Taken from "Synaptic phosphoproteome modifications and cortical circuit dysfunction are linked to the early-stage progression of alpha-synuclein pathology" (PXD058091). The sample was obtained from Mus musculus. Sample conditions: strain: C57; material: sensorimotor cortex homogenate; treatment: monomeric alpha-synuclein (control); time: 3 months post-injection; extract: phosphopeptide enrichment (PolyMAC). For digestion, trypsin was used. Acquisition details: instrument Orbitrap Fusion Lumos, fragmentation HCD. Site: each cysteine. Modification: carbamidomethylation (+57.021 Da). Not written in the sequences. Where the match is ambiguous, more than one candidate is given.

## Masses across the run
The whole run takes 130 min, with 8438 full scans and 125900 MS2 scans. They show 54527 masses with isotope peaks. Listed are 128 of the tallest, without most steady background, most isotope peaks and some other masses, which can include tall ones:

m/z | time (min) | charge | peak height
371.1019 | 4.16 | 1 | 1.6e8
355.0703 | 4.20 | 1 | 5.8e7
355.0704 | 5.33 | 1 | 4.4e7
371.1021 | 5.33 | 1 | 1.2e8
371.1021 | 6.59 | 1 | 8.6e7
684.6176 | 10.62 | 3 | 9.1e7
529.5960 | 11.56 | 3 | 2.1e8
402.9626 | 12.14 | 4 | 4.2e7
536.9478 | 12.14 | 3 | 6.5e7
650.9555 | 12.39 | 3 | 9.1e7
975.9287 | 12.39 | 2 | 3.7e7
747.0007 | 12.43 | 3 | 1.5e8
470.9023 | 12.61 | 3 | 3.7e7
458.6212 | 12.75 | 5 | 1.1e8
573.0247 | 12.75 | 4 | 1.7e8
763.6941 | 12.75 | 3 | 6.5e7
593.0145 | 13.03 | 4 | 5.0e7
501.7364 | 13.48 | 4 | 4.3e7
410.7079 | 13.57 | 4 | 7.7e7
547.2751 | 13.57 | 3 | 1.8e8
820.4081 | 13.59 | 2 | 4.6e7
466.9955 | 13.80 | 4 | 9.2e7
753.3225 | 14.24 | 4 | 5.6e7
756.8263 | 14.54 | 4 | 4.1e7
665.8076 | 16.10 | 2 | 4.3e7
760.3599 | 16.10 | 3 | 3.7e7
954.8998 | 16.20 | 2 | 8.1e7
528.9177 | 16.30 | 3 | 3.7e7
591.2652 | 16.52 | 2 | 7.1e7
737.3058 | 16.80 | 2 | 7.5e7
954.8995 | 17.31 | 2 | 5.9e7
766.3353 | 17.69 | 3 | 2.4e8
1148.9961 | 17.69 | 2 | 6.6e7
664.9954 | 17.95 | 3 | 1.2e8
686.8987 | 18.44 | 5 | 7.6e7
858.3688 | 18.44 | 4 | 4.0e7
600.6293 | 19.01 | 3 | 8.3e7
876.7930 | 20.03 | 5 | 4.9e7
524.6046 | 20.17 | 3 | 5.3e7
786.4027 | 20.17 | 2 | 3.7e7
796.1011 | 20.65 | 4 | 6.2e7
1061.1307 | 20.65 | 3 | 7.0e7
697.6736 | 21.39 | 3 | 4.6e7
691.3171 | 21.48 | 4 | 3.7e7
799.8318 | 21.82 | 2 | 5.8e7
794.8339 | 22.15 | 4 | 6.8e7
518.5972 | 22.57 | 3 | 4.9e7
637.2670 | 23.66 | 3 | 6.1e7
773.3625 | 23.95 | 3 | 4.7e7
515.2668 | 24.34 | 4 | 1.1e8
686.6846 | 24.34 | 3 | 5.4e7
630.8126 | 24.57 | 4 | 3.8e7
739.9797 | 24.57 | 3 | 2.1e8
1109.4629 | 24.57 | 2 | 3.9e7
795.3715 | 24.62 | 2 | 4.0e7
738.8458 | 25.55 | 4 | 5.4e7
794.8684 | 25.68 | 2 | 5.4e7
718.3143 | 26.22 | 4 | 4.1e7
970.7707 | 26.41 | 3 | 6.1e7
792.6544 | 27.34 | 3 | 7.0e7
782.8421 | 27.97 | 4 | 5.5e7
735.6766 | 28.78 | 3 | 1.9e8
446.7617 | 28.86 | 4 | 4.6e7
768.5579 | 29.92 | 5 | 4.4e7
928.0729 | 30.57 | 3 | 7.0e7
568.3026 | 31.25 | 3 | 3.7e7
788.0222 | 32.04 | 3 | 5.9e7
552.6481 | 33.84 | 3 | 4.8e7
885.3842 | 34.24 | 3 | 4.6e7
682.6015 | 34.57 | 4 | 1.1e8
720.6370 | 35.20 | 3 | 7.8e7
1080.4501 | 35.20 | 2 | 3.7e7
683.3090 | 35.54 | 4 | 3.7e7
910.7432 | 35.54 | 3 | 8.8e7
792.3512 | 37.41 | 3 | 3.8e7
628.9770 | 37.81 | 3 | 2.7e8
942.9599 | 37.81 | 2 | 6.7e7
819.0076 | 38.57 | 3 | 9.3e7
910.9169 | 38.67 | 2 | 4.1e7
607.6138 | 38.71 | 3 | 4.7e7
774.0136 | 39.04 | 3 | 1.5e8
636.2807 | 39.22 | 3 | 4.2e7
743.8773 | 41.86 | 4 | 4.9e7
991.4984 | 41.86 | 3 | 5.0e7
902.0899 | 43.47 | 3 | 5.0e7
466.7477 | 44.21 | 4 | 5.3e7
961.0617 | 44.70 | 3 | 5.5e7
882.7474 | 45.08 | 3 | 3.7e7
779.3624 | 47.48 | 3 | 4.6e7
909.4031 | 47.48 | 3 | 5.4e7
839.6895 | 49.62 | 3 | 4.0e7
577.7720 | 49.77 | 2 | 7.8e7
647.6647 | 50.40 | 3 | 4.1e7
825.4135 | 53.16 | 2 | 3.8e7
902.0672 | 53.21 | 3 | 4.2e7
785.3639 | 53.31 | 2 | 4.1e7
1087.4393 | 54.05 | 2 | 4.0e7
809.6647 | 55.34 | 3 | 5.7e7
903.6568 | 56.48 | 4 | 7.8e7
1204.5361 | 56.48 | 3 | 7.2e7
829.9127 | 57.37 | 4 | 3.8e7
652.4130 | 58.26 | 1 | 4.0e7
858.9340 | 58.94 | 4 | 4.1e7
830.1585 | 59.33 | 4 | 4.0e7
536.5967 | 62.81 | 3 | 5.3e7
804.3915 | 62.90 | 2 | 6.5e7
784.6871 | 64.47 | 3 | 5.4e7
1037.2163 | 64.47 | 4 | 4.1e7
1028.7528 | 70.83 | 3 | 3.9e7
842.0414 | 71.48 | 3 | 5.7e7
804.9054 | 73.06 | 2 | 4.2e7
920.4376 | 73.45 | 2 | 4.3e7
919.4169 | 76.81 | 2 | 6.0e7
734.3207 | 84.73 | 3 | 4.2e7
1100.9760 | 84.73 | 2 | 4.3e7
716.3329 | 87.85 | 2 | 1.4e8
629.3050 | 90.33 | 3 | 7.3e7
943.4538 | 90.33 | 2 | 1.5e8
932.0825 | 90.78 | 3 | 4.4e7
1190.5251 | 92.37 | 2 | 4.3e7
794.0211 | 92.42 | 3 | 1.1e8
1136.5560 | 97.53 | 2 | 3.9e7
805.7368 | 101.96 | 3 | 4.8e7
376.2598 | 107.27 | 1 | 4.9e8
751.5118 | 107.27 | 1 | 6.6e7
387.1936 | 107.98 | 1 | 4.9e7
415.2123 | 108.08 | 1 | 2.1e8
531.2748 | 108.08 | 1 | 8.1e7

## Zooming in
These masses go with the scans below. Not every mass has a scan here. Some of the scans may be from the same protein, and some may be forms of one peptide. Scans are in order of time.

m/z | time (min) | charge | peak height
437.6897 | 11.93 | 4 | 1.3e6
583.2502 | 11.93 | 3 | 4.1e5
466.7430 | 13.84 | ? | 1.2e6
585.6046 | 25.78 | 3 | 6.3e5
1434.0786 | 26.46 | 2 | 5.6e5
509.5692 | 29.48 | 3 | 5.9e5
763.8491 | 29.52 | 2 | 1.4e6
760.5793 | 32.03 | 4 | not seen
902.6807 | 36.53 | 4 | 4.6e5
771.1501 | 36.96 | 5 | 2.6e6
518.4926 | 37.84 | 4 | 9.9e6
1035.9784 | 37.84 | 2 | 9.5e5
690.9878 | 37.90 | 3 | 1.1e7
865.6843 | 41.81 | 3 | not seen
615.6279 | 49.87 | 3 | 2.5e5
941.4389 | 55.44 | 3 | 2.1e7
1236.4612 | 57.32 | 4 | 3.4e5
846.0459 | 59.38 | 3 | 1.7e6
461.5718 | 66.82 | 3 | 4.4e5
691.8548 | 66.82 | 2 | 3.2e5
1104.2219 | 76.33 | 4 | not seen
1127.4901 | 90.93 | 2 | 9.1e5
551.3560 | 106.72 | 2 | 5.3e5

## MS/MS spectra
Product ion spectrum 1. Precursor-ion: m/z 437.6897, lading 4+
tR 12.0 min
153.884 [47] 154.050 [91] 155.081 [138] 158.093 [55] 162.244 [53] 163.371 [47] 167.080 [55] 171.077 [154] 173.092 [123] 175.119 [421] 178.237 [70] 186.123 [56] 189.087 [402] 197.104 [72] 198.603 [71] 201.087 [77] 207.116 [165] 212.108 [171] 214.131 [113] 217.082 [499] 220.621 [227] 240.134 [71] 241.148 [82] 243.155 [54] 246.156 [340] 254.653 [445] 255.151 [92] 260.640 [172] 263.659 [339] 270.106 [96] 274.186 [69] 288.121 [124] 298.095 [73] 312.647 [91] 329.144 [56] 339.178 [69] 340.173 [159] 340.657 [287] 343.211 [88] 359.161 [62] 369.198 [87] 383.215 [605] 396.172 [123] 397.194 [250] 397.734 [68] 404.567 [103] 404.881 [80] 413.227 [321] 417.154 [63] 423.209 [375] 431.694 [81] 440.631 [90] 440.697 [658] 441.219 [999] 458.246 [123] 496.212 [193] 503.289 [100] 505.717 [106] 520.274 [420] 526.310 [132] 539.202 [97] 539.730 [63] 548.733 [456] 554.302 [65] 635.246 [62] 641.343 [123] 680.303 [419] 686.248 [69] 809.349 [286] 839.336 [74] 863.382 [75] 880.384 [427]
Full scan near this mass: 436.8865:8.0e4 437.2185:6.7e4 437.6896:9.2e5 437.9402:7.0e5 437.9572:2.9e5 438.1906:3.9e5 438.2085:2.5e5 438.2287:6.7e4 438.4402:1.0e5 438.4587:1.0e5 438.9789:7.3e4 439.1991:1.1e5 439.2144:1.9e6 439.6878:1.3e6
Best match: GRGS[Phospho]TISEAECHHAR (0.85); or GRGST[Phospho]ISEAECHHAR (0.10)
The site of the modification is ambiguous.
Interpreted peaks (first sequence): y1 +R 175.119; y2 +A 246.156; y3 +H 383.215; y4 +H 520.274; y4 2+ 260.640; y5 +C 680.303; y5 2+ 340.657; y6 +E 809.349; y7 +A 880.384; y7 2+ 440.697; y9 2+ +SE 548.733; b2 +GR 214.131; b5 +GS[Phospho]T 539.202; b5 2+ 270.106; y1-NH3 158.093; y6-H2O 2+ 396.172; y7-H2O 2+ 431.694; y8-H2O 2+ 496.212; y9-H2O 2+ 539.730; b2-NH3 197.104; b4-H3PO4 340.173; b5-H3PO4 441.219; b6-H3PO4 554.302; b7-H3PO4 641.343; a3 243.155; internal EA-CO 173.092; internal SE-CO 189.087; internal EA 201.087; internal SE 217.082; internal SEA 288.121; internal CH 298.095

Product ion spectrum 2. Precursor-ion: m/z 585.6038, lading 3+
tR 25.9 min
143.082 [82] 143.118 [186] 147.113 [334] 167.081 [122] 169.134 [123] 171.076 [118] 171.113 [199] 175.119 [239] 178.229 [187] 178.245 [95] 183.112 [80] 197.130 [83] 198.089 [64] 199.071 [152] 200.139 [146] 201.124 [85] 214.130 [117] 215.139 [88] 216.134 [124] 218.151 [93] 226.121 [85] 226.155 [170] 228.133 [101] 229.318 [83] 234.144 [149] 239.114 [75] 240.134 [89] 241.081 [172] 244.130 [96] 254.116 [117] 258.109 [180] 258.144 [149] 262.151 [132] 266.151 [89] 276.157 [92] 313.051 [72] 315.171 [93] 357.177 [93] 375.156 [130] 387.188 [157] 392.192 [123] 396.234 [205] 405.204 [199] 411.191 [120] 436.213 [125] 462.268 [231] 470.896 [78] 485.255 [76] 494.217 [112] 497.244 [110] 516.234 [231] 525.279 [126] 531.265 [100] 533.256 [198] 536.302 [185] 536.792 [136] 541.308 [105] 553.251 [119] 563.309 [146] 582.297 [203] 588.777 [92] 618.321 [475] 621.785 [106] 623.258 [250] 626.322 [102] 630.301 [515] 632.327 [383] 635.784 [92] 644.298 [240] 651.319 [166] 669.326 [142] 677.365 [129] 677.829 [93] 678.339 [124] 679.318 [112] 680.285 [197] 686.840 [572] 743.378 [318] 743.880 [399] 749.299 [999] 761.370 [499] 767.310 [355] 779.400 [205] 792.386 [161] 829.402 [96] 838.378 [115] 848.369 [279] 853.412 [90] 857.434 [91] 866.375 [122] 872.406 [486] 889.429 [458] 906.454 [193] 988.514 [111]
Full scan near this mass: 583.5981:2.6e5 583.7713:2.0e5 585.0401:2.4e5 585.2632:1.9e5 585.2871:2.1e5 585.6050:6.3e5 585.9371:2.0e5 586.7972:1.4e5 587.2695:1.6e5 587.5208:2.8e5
Best match: RGT[Phospho]VEGSVQEVQEEK (0.99)
Interpreted peaks: y1 +K 147.113; y2 +E 276.157; y3 +E 405.204; y4 +Q 533.256; y5 +V 632.327; y6 +E 761.370; y7 +Q 889.429; y8 +V 988.514; b2 +RG 214.130; b4 +T[Phospho]V 494.217; b5 +E 623.258; b6 +G 680.285; b7 +S 767.310; b8 +V 866.375; y2-H2O 258.144; y3-H2O 387.188; y4-NH3 516.234; y7-NH3 872.406; y7-H2O 2+ 436.213; b4-H3PO4 396.234; b5-H3PO4 525.279; b6-H3PO4 582.297; b7-H3PO4 669.326; b7-H2O 749.299; b7-H2O 2+ 375.156; b8-H2O 848.369; internal GSV-H2O 226.121; internal GSV 244.130; internal VQE 357.177

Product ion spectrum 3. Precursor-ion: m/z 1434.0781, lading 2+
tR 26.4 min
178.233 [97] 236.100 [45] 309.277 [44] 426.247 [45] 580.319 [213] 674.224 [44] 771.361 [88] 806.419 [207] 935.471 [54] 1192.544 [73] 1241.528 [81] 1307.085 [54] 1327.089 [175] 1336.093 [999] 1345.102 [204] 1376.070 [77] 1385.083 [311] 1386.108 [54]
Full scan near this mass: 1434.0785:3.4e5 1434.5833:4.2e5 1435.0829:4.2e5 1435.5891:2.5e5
Best match: SAEPTREPGAEAES[Phospho]GSES[Phospho]EPEPGPGPR (0.15); or SAEPTREPGAEAESGS[Phospho]ES[Phospho]EPEPGPGPR (0.15); or SAEPTREPGAEAES[Phospho]GS[Phospho]ESEPEPGPGPR (0.15)
The site of the modification is ambiguous.
Interpreted peaks (first sequence): y4 426.247; y6 +PG 580.319; y8 +PE 806.419; y9 +E 935.471; b7 771.361; y24-H3PO4 2+ 1241.528; precursor-H3PO4 2+ 1385.083

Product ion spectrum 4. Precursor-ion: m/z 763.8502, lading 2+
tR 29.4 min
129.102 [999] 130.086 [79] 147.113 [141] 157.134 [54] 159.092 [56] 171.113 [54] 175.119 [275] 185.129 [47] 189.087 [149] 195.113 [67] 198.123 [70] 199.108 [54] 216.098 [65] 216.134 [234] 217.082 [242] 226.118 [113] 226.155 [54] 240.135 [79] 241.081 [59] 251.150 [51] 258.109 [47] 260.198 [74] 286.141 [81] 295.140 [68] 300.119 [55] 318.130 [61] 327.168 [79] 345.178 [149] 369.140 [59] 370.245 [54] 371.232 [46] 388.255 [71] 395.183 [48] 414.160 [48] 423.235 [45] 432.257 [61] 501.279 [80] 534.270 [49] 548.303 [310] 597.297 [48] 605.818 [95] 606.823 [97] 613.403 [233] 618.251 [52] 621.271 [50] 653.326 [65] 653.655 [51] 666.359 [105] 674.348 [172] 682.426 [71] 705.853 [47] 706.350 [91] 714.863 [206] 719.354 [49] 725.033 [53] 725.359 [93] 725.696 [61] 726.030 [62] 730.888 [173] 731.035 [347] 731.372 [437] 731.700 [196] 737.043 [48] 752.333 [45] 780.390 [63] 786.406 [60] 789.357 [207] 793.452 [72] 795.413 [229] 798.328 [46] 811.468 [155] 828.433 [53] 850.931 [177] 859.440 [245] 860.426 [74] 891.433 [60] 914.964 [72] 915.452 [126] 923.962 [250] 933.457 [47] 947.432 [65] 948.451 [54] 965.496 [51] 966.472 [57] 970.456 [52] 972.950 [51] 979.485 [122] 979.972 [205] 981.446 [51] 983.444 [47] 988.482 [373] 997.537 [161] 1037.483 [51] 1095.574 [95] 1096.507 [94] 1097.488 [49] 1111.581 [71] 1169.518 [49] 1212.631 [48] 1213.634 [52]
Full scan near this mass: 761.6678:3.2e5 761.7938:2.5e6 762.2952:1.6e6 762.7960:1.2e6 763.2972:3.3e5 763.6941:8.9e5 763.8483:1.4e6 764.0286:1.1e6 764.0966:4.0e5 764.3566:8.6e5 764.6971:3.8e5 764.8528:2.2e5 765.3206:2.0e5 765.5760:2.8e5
Best match: SETNWES[Phospho]PKQIK (0.99)
Interpreted peaks: y1 +K 147.113; y2 +I 260.198; y3 +Q 388.255; y5 +PK 613.403; b2 +SE 217.082; b3 +T 318.130; b5 +NW 618.251; y1-H2O 129.102; y1-NH3 130.086; y3-H2O 370.245; y3-NH3 371.232; y6-H3PO4 682.426; y7-H3PO4 811.468; y7-H2O 891.433; y8-H3PO4 997.537; y9-H3PO4 1111.581; y10-H3PO4 1212.631; y10-H3PO4 2+ 606.823; b3-H2O 300.119; b4-H2O 414.160; b10-H3PO4 1169.518; a2 189.087; precursor-H3PO4 2+ 714.863; immonium W 159.092; y10-H3PO4 iso1 1213.634

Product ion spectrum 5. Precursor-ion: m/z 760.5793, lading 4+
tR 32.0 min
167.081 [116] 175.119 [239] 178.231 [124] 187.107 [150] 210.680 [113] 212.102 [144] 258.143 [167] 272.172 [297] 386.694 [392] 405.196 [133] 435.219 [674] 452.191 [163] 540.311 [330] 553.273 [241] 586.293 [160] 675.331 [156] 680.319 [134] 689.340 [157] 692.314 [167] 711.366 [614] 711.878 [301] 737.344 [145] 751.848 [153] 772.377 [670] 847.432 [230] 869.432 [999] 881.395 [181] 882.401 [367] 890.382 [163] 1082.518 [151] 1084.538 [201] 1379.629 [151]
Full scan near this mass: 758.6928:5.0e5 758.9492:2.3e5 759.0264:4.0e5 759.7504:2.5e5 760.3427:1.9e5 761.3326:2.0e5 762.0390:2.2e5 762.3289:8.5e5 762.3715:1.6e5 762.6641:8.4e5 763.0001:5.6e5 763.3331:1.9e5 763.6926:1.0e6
Best match: AKDQPDGTSLS[Phospho]PAQS[Phospho]PSQSQPPAACTPR (0.40); or AKDQPDGTS[Phospho]LSPAQS[Phospho]PSQSQPPAACTPR (0.15); or AKDQPDGT[Phospho]SLSPAQS[Phospho]PSQSQPPAACTPR (0.10); or AKDQPDGTSLS[Phospho]PAQSPS[Phospho]QSQPPAACTPR (0.05)
The site of the modification is ambiguous.
Interpreted peaks (first sequence): y1 +R 175.119; y2 +P 272.172; y6 675.331; y7 +P 772.377; y7 2+ 386.694; y8 +P 869.432; y8 2+ 435.219; y13-NH3 1379.629; b9-H2O 882.401; b11-H3PO4 1082.518

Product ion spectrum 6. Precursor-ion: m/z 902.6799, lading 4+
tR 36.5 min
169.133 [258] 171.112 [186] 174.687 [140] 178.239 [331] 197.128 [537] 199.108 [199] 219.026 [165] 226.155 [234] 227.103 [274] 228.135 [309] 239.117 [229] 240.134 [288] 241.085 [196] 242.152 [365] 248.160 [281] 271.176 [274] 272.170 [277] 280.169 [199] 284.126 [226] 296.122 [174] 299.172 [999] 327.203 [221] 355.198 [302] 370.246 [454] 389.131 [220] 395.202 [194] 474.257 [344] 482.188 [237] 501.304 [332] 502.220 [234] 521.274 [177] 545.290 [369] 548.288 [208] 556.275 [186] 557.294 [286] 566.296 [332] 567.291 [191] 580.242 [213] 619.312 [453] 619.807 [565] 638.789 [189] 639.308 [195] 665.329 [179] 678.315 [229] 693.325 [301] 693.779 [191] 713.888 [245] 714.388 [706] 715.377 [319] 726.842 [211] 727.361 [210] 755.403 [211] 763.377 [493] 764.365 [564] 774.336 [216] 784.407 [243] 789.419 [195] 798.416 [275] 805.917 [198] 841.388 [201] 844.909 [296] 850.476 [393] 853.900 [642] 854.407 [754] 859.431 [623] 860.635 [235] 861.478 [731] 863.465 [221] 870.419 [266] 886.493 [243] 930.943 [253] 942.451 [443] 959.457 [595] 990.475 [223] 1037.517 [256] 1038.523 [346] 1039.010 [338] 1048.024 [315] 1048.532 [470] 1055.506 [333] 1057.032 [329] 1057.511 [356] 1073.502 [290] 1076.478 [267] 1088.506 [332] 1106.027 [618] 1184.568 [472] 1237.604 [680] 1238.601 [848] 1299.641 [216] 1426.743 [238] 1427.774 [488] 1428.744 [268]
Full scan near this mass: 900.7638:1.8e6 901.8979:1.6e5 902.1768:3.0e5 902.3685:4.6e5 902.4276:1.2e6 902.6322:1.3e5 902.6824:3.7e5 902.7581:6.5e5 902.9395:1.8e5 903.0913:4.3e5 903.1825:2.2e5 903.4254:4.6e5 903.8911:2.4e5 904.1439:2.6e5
Best match: KPTETPPVKETQQEPGEES[Phospho]PVPSEEHLAPETK isolated at M+2 (0.60); or KPTETPPVKET[Phospho]QQEPGEESPVPSEEHLAPETK isolated at M+2 (0.20)
The site of the modification is ambiguous.
Interpreted peaks (first sequence): y2 +TK 248.160; y4 +PE 474.257; y5 +A 545.290; y11 1237.604; y11 2+ 619.312; b2 +KP 226.155; b3 +T 327.203; b5 +ET 557.294; b8 +PPV 850.476; y11 iso1 1238.601

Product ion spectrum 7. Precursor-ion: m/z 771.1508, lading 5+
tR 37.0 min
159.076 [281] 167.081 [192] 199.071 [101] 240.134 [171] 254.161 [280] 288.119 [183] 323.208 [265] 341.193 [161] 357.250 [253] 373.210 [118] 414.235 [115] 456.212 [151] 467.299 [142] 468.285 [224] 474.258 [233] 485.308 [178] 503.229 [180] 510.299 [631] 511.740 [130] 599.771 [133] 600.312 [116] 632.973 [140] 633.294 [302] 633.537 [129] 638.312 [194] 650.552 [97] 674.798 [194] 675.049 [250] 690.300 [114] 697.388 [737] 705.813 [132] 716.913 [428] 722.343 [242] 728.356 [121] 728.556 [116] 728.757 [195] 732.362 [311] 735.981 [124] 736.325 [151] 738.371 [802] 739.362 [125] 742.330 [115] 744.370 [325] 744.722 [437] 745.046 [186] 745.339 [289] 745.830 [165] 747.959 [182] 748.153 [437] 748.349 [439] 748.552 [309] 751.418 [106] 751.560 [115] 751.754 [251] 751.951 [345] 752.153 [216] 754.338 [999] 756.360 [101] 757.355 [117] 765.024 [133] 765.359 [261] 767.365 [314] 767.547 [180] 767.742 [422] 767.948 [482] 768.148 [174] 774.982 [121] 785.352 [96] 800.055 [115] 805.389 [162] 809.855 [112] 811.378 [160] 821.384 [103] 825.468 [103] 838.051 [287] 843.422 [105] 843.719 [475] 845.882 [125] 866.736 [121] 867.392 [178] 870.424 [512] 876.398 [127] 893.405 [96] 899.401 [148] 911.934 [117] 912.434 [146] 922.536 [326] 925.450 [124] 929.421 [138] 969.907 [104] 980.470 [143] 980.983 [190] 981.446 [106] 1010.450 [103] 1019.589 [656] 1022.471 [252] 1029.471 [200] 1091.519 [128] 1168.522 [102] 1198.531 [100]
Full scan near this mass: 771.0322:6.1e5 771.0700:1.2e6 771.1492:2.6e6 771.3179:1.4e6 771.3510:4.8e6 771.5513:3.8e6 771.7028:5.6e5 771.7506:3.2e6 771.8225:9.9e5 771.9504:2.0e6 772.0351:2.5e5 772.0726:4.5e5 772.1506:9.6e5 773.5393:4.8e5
Best match: ES[Phospho]EKSLENETLNKEEDCHS[Phospho]PTSKPPKPDQPLK (0.45); or ESEKS[Phospho]LENETLNKEEDCHS[Phospho]PTSKPPKPDQPLK (0.45)
The site of the modification is ambiguous.
Interpreted peaks (first sequence): y3 +PLK 357.250; y4 +Q 485.308; y6 +PD 697.388; y8 +PK 922.536; y9 +P 1019.589; y9 2+ 510.299; y13 2+ 716.913; y16 3+ +CHS[Phospho] 632.973; y21 3+ 838.051; y31 5+ 745.339; y4-H2O 467.299; y4-NH3 468.285; y14-H3PO4 2+ 751.418; b2-H3PO4 199.071; b4-H3PO4 456.212; b16-H3PO4 2+ 929.421; precursor-H3PO4 5+ 751.560; precursor-H2O 5+ 767.547; precursor-NH3 5+ 767.742; internal KPP 323.208; internal PTSK 414.235; precursor-H3PO4 5+ iso1 751.754; precursor-H3PO4 5+ iso2 751.951; precursor-H3PO4 5+ iso3 752.153; precursor-NH3 5+ iso1 767.948; precursor-NH3 5+ iso2 768.148

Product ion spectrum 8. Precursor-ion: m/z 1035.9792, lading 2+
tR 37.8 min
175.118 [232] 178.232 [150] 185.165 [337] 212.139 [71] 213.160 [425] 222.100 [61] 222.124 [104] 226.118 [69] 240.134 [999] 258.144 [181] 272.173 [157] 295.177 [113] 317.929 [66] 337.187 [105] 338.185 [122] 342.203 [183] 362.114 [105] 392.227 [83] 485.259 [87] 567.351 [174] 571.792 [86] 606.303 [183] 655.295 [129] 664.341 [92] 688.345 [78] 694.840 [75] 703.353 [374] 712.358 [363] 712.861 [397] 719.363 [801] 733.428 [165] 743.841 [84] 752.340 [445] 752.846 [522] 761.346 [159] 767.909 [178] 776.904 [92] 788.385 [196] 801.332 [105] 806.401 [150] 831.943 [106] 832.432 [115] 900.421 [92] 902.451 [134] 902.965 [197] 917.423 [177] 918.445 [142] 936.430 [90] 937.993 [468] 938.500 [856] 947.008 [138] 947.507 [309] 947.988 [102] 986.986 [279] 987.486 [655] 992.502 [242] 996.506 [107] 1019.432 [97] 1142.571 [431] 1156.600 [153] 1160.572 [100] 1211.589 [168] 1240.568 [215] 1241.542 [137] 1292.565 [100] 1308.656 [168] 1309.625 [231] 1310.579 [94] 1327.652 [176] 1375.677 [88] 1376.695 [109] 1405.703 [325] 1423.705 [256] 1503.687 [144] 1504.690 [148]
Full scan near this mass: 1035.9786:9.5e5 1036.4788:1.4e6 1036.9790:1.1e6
Best match: VLEKPPS[Phospho]PKES[Phospho]PHFYR (0.99)
Interpreted peaks: y1 +R 175.118; y2 +Y 338.185; y3 +F 485.259; y5 +PH 719.363; y9 1240.568; y12 2+ +PPS[Phospho] 801.332; b2 +VL 213.160; b3 +E 342.203; b5 +KP 567.351; y6-H3PO4 788.385; y7-H3PO4 917.423; y9-H3PO4 1142.571; y9-H3PO4 2+ 571.792; y10-H3PO4 2+ 655.295; y12-H3PO4 1503.687; y12-H3PO4 2+ 752.340; b7-H3PO4 733.428; a2 185.165; precursor-H3PO4 2+ 986.986; internal PPS[Phospho] 362.114; y12-H3PO4 2+ iso1 752.846; y12-H3PO4 iso1 1504.690

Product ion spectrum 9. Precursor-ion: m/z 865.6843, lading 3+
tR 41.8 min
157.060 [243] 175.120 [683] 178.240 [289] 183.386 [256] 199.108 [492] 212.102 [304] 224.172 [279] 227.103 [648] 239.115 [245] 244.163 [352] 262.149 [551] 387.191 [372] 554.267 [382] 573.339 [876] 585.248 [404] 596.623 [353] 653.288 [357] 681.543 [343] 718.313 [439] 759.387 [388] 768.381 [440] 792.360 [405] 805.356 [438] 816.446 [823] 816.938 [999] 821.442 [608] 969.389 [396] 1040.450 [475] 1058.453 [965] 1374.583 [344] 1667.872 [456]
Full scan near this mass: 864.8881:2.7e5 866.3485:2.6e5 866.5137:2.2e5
Best match: HTGMASIDSSAPETTS[Phospho]DSS[Phospho]PTLSR (0.20); or HTGMASIDSSAPETTSDS[Phospho]S[Phospho]PTLSR (0.20); or HTGMASIDSSAPETT[Phospho]SDSS[Phospho]PTLSR (0.10); or HTGMASIDSSAPET[Phospho]TSDSS[Phospho]PTLSR (0.10)
The site of the modification is ambiguous.
Interpreted peaks (first sequence): y1 +R 175.120; y2 +S 262.149; y5 +PTL 573.339; b2 +HT 239.115; b6 585.248; b11 1058.453; b11-H2O 1040.450; internal ASID 387.191

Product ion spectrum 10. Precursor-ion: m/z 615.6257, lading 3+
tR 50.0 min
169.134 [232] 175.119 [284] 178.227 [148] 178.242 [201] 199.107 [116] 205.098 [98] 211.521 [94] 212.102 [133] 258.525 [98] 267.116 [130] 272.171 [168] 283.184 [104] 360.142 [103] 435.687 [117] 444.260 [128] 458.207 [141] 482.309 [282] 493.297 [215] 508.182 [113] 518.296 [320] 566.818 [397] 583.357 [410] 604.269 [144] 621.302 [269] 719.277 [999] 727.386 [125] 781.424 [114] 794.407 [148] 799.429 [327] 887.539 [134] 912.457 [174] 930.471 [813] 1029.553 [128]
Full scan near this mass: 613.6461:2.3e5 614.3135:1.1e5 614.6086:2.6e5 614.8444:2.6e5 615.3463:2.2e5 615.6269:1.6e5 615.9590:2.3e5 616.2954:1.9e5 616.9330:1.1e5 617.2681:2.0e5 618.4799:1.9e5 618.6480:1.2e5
Best match: KS[Phospho]PDPNPVMTDTPIPR (0.99)
Interpreted peaks: y1 +R 175.119; y2 +P 272.171; y4 +PI 482.309; y5 +T 583.357; y7 +TD 799.429; y8 +M 930.471; b4 508.182; b6 +PN 719.277; b6 2+ 360.142; b8 2+ +PV 458.207; y7-H2O 781.424; y8-H2O 912.457; b6-H3PO4 621.302; internal TP 199.107; internal PN 212.102

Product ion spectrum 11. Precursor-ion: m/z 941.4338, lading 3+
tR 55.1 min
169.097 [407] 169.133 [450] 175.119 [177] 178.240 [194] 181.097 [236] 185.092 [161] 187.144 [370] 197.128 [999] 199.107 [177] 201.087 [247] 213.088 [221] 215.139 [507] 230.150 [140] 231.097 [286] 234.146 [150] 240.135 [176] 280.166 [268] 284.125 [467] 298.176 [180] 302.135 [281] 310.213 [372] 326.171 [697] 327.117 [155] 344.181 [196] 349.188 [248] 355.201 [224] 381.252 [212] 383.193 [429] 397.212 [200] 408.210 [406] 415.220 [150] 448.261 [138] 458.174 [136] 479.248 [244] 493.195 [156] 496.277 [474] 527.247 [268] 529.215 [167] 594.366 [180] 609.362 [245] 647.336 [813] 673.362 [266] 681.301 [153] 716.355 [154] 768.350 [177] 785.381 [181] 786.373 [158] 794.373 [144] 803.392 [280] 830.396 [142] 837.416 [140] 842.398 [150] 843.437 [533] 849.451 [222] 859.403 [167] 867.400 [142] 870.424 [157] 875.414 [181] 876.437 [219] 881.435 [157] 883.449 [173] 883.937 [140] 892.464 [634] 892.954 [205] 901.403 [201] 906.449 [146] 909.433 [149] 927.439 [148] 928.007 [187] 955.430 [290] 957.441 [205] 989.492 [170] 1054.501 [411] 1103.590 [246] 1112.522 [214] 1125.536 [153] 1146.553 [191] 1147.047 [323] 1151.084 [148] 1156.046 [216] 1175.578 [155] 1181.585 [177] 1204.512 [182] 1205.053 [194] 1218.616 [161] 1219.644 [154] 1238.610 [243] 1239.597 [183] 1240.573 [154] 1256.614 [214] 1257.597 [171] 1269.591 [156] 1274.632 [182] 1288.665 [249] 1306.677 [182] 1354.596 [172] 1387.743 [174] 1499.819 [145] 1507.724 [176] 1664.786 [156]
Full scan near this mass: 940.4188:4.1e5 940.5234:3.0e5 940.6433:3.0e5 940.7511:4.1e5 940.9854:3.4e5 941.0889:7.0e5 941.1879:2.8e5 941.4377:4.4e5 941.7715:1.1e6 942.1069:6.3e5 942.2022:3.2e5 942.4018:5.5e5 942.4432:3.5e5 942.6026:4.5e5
Best match: LTEAPSCSVSISHVGPIADSS[Phospho]PAASSSK (0.80); or LTEAPSCSVSISHVGPIADS[Phospho]SPAASSSK (0.10)
The site of the modification is ambiguous.
Interpreted peaks (first sequence): y2 +SK 234.146; y4 +SS 408.210; y5 +A 479.248; y7 +PA 647.336; y14 1354.596; y22 2+ 1112.522; b2 +LT 215.139; b3 +E 344.181; b4 +A 415.220; y8-H3PO4 716.355; y9-H3PO4 803.392; y14-H3PO4 1256.614; b2-H2O 197.128; b3-H2O 326.171; b4-H2O 397.212; b9-H2O 927.439; b15-H2O 1507.724; a2 187.144; internal PAA 240.135; internal TEA-H2O 284.125; internal TEA 302.135

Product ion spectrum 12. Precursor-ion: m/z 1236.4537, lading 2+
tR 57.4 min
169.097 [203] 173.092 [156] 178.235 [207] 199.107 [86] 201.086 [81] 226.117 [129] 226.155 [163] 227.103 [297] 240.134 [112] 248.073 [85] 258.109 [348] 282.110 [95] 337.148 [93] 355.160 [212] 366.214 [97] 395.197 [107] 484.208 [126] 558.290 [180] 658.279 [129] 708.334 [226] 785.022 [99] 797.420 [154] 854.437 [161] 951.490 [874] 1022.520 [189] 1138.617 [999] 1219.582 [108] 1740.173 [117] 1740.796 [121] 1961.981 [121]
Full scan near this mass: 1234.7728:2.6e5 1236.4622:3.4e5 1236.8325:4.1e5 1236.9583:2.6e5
Best match: unidentified

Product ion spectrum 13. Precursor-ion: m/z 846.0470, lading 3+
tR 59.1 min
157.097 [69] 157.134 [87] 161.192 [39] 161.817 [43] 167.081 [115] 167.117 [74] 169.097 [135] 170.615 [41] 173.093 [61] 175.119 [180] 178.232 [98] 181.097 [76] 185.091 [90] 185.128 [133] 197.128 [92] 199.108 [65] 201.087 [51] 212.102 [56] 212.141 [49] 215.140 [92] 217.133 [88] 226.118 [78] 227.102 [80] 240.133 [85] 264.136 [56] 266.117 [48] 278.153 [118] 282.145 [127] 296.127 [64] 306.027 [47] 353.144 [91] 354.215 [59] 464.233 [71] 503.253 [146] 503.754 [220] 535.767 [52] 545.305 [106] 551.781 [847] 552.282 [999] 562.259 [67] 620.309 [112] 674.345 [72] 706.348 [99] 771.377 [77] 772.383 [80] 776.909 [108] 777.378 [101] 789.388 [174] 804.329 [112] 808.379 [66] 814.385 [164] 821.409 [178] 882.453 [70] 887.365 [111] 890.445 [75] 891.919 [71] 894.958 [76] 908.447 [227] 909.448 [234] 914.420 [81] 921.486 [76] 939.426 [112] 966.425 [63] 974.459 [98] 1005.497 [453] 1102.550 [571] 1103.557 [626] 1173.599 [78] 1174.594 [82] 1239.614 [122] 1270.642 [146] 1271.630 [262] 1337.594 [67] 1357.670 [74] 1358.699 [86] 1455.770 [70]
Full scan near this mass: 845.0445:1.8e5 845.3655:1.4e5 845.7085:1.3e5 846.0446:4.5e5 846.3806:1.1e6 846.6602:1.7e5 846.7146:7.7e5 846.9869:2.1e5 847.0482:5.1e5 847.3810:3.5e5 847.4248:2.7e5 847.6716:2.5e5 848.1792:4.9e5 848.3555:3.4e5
Best match: GPES[Phospho]PQKT[Phospho]PPSPAPPSFEEQLR (0.85); or GPES[Phospho]PQKTPPS[Phospho]PAPPSFEEQLR (0.10)
The site of the modification is ambiguous.
Interpreted peaks (first sequence): y1 +R 175.119; y4 +EQL 545.305; y5 +E 674.345; y6 +F 821.409; y7 +S 908.447; y8 +P 1005.497; y8 2+ 503.253; y9 +P 1102.550; y9 2+ 551.781; y10 +A 1173.599; y11 +P 1270.642; y12 +S 1357.670; b7 804.329; y7-H2O 890.445; b3-H2O 266.117; b4-H3PO4 353.144; b7-H3PO4 706.348; b8-H3PO4 887.365; internal PPS-H2O 264.136; internal PPS 282.145; internal PQK 354.215; y9 2+ iso1 552.282; y7 iso1 909.448; y9 iso1 1103.557; y10 iso1 1174.594

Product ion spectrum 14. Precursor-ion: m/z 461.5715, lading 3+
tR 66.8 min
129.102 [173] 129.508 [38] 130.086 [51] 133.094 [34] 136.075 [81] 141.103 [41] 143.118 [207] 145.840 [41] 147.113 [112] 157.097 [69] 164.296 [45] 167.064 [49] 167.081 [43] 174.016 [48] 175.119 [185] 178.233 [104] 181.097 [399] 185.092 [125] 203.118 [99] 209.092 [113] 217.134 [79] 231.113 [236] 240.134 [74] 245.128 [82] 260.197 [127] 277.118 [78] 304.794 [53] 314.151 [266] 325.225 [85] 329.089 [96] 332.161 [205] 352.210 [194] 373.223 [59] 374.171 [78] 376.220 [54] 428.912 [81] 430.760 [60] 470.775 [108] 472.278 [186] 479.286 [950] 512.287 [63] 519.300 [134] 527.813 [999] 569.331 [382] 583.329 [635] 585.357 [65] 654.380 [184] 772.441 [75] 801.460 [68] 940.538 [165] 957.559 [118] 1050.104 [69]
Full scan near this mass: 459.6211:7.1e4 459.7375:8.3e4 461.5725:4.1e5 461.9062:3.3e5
Best match: FT[Phospho]PPAFIRPTR (0.99)
Interpreted peaks: y1 +R 175.119; y3 +PT 373.223; y7 2+ 430.760; y8 +P 957.559; y8 2+ 479.286; y9 2+ +P 527.813; y9 3+ 352.210; b2 +FT[Phospho] 329.089; y4-NH3 512.287; y6-NH3 772.441; y8-NH3 940.538; y8-NH3 2+ 470.775; y9-NH3 2+ 519.300; y10-H3PO4 2+ 569.331; b2-H3PO4 231.113; precursor-H3PO4 3+ 428.912

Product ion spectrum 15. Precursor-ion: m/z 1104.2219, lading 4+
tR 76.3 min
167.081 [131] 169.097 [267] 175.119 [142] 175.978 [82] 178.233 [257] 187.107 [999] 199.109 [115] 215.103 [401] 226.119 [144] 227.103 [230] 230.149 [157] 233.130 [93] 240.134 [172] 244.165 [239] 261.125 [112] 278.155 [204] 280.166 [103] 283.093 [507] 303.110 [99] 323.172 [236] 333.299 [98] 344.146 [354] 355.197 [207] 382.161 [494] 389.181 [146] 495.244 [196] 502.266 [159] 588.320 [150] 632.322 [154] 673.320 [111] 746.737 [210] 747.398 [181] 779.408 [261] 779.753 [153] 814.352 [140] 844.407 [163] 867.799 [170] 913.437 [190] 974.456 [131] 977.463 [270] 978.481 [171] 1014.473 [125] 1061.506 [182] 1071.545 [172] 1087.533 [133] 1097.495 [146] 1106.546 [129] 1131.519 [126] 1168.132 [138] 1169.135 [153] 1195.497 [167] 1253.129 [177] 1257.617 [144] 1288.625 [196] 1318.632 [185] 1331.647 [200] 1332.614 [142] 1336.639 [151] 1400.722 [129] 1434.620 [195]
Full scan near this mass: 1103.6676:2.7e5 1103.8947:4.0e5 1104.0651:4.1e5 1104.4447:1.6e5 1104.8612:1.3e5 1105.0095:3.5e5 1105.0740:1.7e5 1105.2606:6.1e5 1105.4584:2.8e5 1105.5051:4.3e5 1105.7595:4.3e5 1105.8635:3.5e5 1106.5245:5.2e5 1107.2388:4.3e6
Best match: no confident match

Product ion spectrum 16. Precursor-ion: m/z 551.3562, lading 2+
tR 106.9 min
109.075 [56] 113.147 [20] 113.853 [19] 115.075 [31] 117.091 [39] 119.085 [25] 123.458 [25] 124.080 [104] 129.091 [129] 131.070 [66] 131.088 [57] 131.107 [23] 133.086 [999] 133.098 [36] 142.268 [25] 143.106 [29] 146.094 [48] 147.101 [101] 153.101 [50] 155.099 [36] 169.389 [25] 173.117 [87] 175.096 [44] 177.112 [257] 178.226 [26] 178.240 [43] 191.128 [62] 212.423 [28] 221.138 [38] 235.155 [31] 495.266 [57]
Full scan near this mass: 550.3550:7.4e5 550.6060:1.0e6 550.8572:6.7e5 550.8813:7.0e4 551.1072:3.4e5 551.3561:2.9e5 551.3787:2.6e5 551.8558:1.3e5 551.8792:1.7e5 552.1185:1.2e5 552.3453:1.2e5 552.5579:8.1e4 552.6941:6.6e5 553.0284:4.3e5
Best match: no peptide assigned

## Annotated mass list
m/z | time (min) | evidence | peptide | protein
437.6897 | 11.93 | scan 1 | GRGS[Phospho]TISEAECHHAR (site uncertain) | Phf24
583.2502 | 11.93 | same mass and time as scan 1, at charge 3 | GRGS[Phospho]TISEAECHHAR (site uncertain) | Phf24
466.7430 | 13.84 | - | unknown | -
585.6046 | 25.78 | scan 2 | RGT[Phospho]VEGSVQEVQEEK | Phf24
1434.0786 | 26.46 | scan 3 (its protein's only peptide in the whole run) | SAEPTREPGAEAES[Phospho]GSES[Phospho]EPEPGPGPR (only a guess) | Unc119, if the peptide is right (rests on one peptide)
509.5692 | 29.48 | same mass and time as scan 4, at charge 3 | SETNWES[Phospho]PKQIK | Mtdh
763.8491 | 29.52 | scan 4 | SETNWES[Phospho]PKQIK | Mtdh
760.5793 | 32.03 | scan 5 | AKDQPDGTSLS[Phospho]PAQS[Phospho]PSQSQPPAACTPR (only a guess) | Mprip, if the peptide is right
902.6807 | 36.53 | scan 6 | KPTETPPVKETQQEPGEES[Phospho]PVPSEEHLAPETK isolated at M+2 (uncertain) | Tacc2, if the peptide is right
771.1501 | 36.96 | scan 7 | ES[Phospho]EKSLENETLNKEEDCHS[Phospho]PTSKPPKPDQPLK (site uncertain) | Eif4b
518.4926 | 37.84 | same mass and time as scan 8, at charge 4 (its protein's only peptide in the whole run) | VLEKPPS[Phospho]PKES[Phospho]PHFYR | Jph1 (rests on one peptide)
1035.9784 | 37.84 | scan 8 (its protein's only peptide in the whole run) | VLEKPPS[Phospho]PKES[Phospho]PHFYR | Jph1 (rests on one peptide)
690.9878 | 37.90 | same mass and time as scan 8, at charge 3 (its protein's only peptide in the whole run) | VLEKPPS[Phospho]PKES[Phospho]PHFYR | Jph1 (rests on one peptide)
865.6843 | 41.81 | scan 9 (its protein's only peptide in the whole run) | HTGMASIDSSAPETTS[Phospho]DSS[Phospho]PTLSR (only a guess) | Zswim8, if the peptide is right (rests on one peptide)
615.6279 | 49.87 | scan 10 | KS[Phospho]PDPNPVMTDTPIPR | Neo1
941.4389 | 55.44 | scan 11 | LTEAPSCSVSISHVGPIADSS[Phospho]PAASSSK (site uncertain) | Phf24
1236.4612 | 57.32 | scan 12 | unknown | -
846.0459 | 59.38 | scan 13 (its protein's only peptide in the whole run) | GPES[Phospho]PQKT[Phospho]PPSPAPPSFEEQLR (site uncertain) | Ankrd13d (rests on one peptide)
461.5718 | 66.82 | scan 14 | FT[Phospho]PPAFIRPTR | Phf24
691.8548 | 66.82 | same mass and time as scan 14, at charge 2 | FT[Phospho]PPAFIRPTR | Phf24
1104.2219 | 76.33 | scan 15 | unknown | -
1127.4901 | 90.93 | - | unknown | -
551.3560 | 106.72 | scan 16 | unknown | -

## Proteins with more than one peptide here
- Scans 1, 2, 11 and 14: 4 peptides of PHD finger protein 24 (Phf24, Q80TL4). These scans cover residues 45-59, 99-109, 306-320 and 328-355 of its 400 residues.